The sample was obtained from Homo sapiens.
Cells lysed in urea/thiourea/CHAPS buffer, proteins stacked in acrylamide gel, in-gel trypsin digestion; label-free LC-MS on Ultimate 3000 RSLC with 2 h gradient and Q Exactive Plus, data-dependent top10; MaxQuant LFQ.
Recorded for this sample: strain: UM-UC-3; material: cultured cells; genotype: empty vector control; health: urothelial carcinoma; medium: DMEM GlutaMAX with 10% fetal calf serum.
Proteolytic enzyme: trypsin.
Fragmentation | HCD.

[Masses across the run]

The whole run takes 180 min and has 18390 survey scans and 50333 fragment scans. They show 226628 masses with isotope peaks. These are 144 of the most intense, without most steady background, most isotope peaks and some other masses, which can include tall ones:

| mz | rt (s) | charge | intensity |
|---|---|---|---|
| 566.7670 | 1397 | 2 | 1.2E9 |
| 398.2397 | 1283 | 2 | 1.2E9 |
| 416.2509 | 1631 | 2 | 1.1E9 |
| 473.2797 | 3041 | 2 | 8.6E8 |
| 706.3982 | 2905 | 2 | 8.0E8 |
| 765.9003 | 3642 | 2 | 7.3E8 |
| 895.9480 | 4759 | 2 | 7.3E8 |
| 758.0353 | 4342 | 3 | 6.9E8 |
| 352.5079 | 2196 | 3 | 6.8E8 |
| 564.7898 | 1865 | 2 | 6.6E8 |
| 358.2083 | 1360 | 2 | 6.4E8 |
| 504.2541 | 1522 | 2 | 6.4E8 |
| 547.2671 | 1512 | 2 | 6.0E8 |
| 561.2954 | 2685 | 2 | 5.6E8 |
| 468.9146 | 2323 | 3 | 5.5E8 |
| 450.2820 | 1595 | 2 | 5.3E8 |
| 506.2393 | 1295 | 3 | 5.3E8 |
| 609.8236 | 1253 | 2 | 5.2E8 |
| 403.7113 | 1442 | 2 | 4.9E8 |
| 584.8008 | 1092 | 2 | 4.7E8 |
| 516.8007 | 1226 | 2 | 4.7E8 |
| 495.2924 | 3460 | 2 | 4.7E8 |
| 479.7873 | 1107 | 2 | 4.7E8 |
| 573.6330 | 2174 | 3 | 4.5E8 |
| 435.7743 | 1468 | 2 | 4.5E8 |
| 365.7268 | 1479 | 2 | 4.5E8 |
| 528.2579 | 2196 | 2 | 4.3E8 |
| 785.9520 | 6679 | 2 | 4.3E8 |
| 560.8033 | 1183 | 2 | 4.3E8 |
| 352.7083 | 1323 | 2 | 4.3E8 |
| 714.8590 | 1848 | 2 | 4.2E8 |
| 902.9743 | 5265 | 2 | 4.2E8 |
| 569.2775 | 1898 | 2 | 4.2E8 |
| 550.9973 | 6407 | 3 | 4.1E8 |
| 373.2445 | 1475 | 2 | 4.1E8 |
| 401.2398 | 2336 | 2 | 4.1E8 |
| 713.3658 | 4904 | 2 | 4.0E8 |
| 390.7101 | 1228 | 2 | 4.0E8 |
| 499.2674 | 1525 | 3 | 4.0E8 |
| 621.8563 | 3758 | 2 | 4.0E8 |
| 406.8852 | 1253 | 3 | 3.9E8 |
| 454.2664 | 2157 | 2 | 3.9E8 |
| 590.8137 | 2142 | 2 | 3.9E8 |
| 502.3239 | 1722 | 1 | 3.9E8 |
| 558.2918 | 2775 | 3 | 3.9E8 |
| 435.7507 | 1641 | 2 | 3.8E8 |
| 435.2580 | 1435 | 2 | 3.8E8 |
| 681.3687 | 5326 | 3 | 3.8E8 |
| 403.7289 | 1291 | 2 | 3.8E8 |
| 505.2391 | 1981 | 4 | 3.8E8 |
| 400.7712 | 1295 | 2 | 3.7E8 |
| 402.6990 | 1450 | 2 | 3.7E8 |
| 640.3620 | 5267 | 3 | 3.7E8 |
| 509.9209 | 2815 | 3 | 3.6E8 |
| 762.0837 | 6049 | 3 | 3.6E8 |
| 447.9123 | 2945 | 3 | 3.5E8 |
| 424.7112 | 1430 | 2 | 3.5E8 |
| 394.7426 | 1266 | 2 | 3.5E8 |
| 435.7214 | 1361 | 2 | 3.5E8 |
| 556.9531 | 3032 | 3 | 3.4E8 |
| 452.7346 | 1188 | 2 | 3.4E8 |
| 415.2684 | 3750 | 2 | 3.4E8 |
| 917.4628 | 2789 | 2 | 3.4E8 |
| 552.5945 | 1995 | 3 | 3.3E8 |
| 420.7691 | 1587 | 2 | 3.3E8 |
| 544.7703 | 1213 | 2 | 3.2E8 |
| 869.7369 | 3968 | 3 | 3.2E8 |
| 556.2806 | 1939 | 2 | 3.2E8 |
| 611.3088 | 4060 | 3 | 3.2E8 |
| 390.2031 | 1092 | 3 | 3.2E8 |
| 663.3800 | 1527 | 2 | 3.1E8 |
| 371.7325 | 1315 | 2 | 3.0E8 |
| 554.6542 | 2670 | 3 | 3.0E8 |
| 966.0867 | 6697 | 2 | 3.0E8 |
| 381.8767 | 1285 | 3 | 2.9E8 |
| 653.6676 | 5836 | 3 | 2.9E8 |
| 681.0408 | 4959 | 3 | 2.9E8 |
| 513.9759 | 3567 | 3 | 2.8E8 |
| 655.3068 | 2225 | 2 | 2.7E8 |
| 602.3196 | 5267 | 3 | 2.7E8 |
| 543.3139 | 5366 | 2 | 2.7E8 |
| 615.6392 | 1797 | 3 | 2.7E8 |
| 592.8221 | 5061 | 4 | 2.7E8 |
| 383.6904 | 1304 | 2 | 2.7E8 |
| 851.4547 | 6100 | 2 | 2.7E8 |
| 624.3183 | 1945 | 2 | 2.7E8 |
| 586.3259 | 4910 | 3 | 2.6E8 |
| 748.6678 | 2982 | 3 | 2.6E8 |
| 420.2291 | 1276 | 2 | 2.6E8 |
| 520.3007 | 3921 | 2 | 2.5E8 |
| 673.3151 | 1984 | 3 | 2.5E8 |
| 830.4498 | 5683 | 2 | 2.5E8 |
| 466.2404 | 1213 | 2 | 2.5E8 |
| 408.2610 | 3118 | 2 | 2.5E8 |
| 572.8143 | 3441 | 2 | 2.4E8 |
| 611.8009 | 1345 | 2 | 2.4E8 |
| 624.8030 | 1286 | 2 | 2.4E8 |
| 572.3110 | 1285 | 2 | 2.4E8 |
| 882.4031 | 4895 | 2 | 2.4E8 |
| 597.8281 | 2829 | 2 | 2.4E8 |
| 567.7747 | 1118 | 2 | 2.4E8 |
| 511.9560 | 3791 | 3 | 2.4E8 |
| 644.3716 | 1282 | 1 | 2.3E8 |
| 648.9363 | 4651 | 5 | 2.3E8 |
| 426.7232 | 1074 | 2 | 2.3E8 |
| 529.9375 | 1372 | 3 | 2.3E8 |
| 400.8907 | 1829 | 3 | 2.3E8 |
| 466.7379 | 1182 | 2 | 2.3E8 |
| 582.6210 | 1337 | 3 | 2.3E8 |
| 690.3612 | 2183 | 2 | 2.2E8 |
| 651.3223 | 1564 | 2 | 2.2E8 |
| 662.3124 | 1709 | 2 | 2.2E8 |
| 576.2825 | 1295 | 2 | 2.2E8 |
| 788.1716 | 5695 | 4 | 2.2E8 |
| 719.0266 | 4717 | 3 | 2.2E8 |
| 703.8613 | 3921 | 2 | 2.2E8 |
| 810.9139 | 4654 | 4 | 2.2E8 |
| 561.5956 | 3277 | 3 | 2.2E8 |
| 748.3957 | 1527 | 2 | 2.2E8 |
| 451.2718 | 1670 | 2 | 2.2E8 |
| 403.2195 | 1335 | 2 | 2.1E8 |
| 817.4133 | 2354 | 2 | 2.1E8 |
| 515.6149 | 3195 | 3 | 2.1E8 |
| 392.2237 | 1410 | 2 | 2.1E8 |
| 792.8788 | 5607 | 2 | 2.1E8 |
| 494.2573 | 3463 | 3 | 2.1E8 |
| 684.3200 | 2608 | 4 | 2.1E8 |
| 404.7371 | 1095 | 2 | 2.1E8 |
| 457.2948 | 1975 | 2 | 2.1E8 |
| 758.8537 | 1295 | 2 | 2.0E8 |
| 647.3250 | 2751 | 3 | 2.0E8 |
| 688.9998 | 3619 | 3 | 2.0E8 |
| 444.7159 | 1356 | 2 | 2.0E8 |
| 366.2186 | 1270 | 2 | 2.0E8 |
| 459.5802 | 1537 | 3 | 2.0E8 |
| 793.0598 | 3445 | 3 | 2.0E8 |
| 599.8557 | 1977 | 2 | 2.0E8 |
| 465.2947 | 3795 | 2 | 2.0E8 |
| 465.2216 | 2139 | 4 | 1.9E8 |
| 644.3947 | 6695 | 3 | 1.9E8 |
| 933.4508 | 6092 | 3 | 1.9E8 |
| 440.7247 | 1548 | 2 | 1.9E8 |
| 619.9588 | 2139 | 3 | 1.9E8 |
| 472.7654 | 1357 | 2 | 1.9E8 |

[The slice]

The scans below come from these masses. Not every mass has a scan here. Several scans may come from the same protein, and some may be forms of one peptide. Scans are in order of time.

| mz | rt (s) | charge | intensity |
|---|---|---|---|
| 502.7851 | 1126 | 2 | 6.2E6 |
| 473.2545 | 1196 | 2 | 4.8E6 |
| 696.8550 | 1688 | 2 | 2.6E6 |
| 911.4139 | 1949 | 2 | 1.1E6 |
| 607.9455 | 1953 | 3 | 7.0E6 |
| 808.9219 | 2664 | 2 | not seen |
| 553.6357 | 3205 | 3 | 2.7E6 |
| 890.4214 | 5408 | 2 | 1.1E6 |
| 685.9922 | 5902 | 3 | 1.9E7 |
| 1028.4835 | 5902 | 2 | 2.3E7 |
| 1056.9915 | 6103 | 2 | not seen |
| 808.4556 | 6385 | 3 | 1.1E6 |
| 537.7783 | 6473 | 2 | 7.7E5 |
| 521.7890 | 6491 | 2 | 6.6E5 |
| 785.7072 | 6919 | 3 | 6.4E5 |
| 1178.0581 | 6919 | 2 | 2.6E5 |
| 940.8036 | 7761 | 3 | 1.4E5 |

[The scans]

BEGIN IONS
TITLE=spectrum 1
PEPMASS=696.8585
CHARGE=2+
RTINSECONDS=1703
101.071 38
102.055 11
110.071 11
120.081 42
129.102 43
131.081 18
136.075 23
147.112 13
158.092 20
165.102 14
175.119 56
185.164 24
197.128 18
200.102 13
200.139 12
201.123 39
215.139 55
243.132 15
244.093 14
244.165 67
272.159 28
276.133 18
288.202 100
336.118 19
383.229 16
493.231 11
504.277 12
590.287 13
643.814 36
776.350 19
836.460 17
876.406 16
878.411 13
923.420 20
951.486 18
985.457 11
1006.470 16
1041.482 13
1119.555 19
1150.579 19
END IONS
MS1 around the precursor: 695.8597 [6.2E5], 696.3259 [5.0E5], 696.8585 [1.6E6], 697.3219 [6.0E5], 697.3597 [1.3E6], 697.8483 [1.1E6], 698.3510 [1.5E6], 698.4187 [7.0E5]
Peaks accounted for: y2 at 288.202, y1 at 175.119, a2 at 215.139, immonium F at 120.081, immonium Q at 101.071, y1-NH3 at 158.092, y9 at 1150.579, y7 at 951.486, y6 at 836.460, b2 at 243.132, y4 at 504.277, a1 at 102.055
Rank 1: EIAQDFK[Carbamidomethyl]TDLR
Confidence: moderate, 70%
From: Histone H3.3 (H3-3A, P84243) (or a close relative), if the peptide is right

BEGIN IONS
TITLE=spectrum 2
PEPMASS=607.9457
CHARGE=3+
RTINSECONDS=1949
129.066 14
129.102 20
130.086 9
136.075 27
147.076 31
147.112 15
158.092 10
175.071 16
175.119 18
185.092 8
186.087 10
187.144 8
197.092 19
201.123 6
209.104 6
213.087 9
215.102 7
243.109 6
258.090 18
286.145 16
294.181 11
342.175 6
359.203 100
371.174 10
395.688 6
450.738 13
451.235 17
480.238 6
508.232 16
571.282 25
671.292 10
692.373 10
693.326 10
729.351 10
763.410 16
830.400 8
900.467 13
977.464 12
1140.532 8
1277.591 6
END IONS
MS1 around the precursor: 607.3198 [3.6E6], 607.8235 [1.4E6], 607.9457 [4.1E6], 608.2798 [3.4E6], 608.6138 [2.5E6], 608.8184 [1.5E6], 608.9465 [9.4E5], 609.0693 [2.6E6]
Peaks accounted for: y3 at 359.203, a2 at 147.076, immonium Y at 136.075, y5 at 571.282, y1 at 175.119, int. PC[Carbamidomethyl] at 258.090, b2 at 175.071, int. PC[Carbamidomethyl]IH at 508.232, y5^2 at 286.145, y9 at 977.464, int. PC[Carbamidomethyl]IHY at 671.292, int. PC[Carbamidomethyl]I at 371.174, y1-NH3 at 158.092, y7 at 729.351, int. PD at 213.087, y8 at 830.400, y10 at 1140.532, int. SP at 185.092, y3-NH3 at 342.175, y11 at 1277.591
Rank 1: SSPC[Carbamidomethyl]IHYFTGTPDPSR
Confidence: very strong, 99%
From: Secernin-1 (SCRN1, Q12765)

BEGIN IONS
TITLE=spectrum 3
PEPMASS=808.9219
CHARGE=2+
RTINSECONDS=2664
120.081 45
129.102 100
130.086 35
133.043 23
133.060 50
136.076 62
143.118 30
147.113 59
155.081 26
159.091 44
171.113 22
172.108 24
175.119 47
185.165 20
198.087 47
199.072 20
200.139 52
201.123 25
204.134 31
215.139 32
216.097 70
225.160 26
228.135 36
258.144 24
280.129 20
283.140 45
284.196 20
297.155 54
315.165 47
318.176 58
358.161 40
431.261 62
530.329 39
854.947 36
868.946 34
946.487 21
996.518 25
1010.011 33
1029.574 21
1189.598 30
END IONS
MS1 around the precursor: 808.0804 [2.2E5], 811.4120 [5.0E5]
Peaks accounted for: y1-H2O at 129.102, b2 at 216.097, y4 at 431.261, y1 at 147.113, y3 at 318.176, b3-H2O at 297.155, b2-H2O at 198.087, b3 at 315.165, y5 at 530.329, y1-NH3 at 130.086, y2 at 204.134, y11 at 1189.598, immonium C(cam) at 133.043, y10 at 1029.574, b2-NH3 at 199.072
Rank 1: QSVLC[Carbamidomethyl]GSQNIVLNGK
Confidence: very strong, 99%
From: Dynactin subunit 5 (DCTN5, Q9BTE1)

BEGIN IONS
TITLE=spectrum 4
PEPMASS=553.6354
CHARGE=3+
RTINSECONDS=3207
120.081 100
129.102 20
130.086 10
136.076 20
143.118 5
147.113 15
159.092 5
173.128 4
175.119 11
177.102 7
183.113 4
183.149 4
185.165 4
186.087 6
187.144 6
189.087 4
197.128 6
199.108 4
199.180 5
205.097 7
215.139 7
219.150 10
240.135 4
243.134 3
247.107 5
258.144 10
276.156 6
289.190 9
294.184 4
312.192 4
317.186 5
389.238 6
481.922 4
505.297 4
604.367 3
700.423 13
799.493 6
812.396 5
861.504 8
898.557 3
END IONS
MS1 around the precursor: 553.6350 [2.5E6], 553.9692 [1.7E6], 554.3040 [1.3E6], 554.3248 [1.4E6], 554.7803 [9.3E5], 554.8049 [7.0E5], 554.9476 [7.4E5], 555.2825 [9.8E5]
Peaks accounted for: immonium F at 120.081, y1-H2O at 129.102, immonium Y at 136.076, y1 at 147.113, y6 at 700.423, y2-H2O at 258.144, y1-NH3 at 130.086, int. TI at 215.139, a2 at 177.102, b2 at 205.097, y3 at 389.238, int. TI-CO at 187.144, int. GQ at 186.087, y7 at 799.493, int. VP at 197.128, y2 at 276.156, int. PTI at 312.192, int. PT at 199.108, y8 at 898.557, int. LE at 243.134
Rank 1: FGQYAGHVVPTILEK
Confidence: very strong, 99%
From: Cytoskeleton-associated protein 5 (CKAP5, Q14008)

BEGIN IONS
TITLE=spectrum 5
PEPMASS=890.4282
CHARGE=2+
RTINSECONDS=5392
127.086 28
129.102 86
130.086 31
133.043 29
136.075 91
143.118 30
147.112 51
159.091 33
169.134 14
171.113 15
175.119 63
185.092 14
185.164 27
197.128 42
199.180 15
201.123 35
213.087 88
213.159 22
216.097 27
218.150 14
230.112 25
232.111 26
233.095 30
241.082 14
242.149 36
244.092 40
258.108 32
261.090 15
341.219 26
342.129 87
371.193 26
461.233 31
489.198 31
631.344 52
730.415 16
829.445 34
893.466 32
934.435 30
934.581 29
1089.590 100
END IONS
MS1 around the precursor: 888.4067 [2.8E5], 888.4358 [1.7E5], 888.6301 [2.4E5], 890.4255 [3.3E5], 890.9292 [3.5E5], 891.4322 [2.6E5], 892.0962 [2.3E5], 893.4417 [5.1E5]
Peaks accounted for: y10 at 1089.590, immonium Y at 136.075, int. PDE at 342.129, y1-H2O at 129.102, y6 at 631.344, y1 at 147.112, y2-NH3 at 201.123, y8 at 893.466, y1-NH3 at 130.086, y4 at 461.233, int. PDEF at 489.198, y7 at 730.415, y2 at 218.150
Rank 1: DSPDEFPVYVGINEAK
Confidence: strong, 90%
From: Histone PARylation factor 1 (HPF1, Q9NWY4)

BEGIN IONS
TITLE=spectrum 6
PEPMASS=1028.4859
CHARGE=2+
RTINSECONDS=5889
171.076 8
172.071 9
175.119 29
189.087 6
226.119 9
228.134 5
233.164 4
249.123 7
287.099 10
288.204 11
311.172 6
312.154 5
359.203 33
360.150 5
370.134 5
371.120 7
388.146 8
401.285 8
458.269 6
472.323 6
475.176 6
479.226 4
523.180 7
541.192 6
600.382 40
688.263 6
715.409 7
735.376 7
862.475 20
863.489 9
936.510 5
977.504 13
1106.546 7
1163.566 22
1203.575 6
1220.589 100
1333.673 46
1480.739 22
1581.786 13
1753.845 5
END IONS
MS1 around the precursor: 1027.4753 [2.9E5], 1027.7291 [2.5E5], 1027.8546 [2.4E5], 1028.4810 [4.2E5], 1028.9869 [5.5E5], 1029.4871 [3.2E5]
Peaks accounted for: y11 at 1220.589, y12 at 1333.673, y5 at 600.382, y1 at 175.119, y13 at 1480.739, y10 at 1163.566, y7 at 862.475, y8 at 977.504, y14 at 1581.786, y2 at 288.204, int. NGD at 287.099, int. NG at 172.071, int. TNGD at 388.146, y3 at 401.285, b2-H2O at 171.076, int. TF at 249.123, y6 at 715.409, y9 at 1106.546, y4 at 472.323, b5 at 475.176, b2 at 189.087, int. LGG at 228.134, b4 at 360.150, y16 at 1753.845
Rank 1: STNGDTFLGGEDFDQALLR
Confidence: very strong, 99%
From: Stress-70 protein, mitochondrial (HSPA9, P38646)

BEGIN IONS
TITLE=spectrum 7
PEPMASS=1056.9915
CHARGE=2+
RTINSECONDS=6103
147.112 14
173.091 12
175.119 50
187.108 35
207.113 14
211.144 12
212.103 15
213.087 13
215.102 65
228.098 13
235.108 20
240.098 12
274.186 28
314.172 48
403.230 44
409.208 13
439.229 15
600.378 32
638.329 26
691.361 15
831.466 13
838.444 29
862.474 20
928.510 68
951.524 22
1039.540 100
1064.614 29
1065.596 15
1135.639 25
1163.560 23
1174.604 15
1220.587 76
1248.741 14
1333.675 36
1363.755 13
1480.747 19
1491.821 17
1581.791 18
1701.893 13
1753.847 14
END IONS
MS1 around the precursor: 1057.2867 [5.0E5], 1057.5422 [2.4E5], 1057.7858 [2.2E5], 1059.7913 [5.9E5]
Peaks accounted for: y11 at 1220.587, y1 at 175.119, y12 at 1333.675, y5 at 600.378, y10 at 1163.560, y7 at 862.474, y13 at 1480.747, y14 at 1581.791, y16 at 1753.847, b2-H2O at 228.098
Rank 1: [Carbamidomethyl]-STNGDTFLGGEDFDQALLR
Confidence: weak, 50%
From: Stress-70 protein, mitochondrial (HSPA9, P38646), if the peptide is right

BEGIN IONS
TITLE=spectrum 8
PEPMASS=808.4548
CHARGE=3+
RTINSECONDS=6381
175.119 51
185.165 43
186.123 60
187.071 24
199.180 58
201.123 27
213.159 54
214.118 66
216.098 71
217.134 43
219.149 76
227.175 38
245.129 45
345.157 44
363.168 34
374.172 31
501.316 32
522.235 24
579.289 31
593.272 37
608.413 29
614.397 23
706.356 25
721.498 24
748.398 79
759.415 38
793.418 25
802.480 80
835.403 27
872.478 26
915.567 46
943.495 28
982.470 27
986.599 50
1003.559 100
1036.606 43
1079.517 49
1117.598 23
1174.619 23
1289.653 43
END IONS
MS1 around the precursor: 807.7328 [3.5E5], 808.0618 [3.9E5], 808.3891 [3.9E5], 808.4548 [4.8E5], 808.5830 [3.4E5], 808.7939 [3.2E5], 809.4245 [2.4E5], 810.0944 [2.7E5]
Peaks accounted for: y7 at 802.480, y1 at 175.119, y9 at 986.599, y8 at 915.567, y4 at 501.316, y5 at 614.397
Rank 1: K[Carboxymethyl]PLVIIAEDVDGEALSTLVLNR
Confidence: very weak, 30%
From: 60 kDa heat shock protein, mitochondrial (HSPD1, P10809), if the peptide is right

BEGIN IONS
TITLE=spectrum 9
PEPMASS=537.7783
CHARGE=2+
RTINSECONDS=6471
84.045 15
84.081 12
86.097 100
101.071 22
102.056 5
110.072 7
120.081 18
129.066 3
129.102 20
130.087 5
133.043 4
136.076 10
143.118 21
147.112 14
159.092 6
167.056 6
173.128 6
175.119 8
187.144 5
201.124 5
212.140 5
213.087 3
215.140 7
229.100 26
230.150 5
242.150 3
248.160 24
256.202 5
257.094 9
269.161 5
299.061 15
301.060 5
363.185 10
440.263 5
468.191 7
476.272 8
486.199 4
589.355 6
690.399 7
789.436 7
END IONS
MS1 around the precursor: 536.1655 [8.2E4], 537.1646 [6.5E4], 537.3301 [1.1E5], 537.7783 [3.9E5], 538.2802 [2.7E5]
Peaks accounted for: immonium L/I at 86.097, a2 at 229.100, y2 at 248.160, immonium Q at 101.071, y1-H2O at 129.102, immonium Q-NH3 at 84.045, y1 at 147.112, immonium K-NH3 at 84.081, y3 at 363.185, b2 at 257.094, y4 at 476.272, b4-H2O at 468.191, int. TL at 215.140, y6 at 690.399, y5 at 589.355, int. TL-CO at 187.144, y2-H2O at 230.150, y1-NH3 at 130.087, b4 at 486.199, int. LQ at 242.150
Rank 1: C[Pyro-carbamidomethyl]LQTLLDTK
Confidence: moderate, 75%
From: Stalled ribosome sensor GCN1 (GCN1, Q92616), if the peptide is right

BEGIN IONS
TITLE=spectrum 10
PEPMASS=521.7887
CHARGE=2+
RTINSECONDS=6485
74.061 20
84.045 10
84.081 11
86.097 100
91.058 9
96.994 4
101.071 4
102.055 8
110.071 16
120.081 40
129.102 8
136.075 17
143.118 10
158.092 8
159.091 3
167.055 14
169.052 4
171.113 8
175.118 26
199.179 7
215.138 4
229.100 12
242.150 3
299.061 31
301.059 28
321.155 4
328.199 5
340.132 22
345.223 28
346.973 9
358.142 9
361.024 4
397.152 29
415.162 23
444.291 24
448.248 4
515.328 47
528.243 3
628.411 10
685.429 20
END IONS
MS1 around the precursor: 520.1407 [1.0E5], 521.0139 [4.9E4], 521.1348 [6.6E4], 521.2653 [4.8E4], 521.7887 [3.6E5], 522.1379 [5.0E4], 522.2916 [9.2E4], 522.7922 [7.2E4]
Peaks accounted for: immonium L/I at 86.097, y5 at 515.328, b4-H2O at 397.152, y3 at 345.223, y1 at 175.118, y4 at 444.291, b4 at 415.162, b3-H2O at 340.132, y7 at 685.429, immonium T at 74.061, a2 at 229.100, y6 at 628.411, int. GL-CO at 143.118, b3 at 358.142, int. GL at 171.113, y1-NH3 at 158.092, y3-NH3 at 328.199, int. LT at 215.138, b5 at 528.243, int. GLA at 242.150
Rank 1: C[Pyro-carbamidomethyl]LTGLAVGLR
Confidence: moderate, 70%
From: Cytoskeleton-associated protein 5 (CKAP5, Q14008), if the peptide is right

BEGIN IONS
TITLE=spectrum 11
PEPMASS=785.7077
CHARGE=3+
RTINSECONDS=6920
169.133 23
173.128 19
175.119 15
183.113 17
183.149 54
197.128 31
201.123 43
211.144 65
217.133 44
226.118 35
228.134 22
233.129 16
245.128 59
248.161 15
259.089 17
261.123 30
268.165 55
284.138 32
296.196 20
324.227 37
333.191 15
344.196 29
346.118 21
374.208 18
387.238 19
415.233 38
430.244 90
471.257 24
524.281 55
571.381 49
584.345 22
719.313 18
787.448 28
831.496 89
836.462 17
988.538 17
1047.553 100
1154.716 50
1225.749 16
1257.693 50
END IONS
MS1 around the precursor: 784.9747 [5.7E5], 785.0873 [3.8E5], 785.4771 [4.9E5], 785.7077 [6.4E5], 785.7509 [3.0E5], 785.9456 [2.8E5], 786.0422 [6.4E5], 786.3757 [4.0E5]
Peaks accounted for: y3 at 430.244, y6 at 787.448, b3 at 346.118, b6 at 719.313, y2 at 333.191
Rank 1: ANC[Carbamidomethyl]PYIVQFGSTDDPFLPWK
Confidence: strong, 90%
From: Serine hydrolase RBBP9 (RBBP9, O75884)

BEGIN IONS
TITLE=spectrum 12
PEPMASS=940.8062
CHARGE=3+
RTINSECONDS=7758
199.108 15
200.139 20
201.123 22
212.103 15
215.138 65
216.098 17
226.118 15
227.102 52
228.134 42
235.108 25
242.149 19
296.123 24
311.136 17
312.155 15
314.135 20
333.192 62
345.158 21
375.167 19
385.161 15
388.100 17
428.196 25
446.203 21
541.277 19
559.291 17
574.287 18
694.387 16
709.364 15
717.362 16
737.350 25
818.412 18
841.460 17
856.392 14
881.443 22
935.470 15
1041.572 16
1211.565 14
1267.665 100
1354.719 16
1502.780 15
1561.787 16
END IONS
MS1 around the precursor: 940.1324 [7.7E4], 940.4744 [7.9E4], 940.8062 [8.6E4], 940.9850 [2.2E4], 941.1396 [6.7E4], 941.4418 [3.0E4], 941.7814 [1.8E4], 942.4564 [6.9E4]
Peaks accounted for: y10 at 1267.665, b2 at 215.138, y2 at 333.192, int. PE at 227.102, int. FS at 235.108, b4-H2O at 428.196, int. PESLFY at 737.350, int. SPE-H2O at 296.123, int. SL at 201.123, b4 at 446.203, int. LC[Carbamidomethyl]A at 345.158, int. SPE at 314.135, b3 at 375.167, b5-H2O at 541.277, int. PESLF at 574.287, b5 at 559.291, int. FY at 311.136, int. SQ at 216.098, y6 at 841.460, y8 at 1041.572, y5 at 694.387, y11 at 1354.719, int. PE-CO at 199.108, b7-NH3 at 856.392
Rank 1: TLC[Carbamidomethyl]ALWQGSQTAFSPESLFYVVWK picked at isotope +2
Confidence: strong, 90%
From: Ubiquitin carboxyl-terminal hydrolase 3 (USP3, Q9Y6I4)

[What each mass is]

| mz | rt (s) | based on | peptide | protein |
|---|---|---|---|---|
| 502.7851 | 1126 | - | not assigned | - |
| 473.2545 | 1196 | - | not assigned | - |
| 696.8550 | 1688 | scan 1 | EIAQDFK[Carbamidomethyl]TDLR (uncertain) | H3-3A (or a close relative), if the peptide is right |
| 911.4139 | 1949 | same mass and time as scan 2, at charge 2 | SSPC[Carbamidomethyl]IHYFTGTPDPSR | SCRN1 |
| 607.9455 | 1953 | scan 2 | SSPC[Carbamidomethyl]IHYFTGTPDPSR | SCRN1 |
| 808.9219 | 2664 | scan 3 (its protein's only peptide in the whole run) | QSVLC[Carbamidomethyl]GSQNIVLNGK | DCTN5 (rests on one peptide) |
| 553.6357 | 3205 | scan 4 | FGQYAGHVVPTILEK | CKAP5 |
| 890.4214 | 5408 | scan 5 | DSPDEFPVYVGINEAK | HPF1 |
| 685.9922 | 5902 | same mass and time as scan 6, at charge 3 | STNGDTFLGGEDFDQALLR | HSPA9 |
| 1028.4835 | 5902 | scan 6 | STNGDTFLGGEDFDQALLR | HSPA9 |
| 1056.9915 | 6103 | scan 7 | [Carbamidomethyl]-STNGDTFLGGEDFDQALLR (only a guess) | HSPA9, if the peptide is right |
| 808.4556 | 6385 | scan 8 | K[Carboxymethyl]PLVIIAEDVDGEALSTLVLNR (only a guess) | HSPD1, if the peptide is right |
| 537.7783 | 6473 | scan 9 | C[Pyro-carbamidomethyl]LQTLLDTK (uncertain) | GCN1, if the peptide is right |
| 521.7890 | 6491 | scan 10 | C[Pyro-carbamidomethyl]LTGLAVGLR (uncertain) | CKAP5, if the peptide is right |
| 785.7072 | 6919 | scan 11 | ANC[Carbamidomethyl]PYIVQFGSTDDPFLPWK | RBBP9 |
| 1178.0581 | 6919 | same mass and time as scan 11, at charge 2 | ANC[Carbamidomethyl]PYIVQFGSTDDPFLPWK | RBBP9 |
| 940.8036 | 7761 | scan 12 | TLC[Carbamidomethyl]ALWQGSQTAFSPESLFYVVWK picked at isotope +2 | USP3 |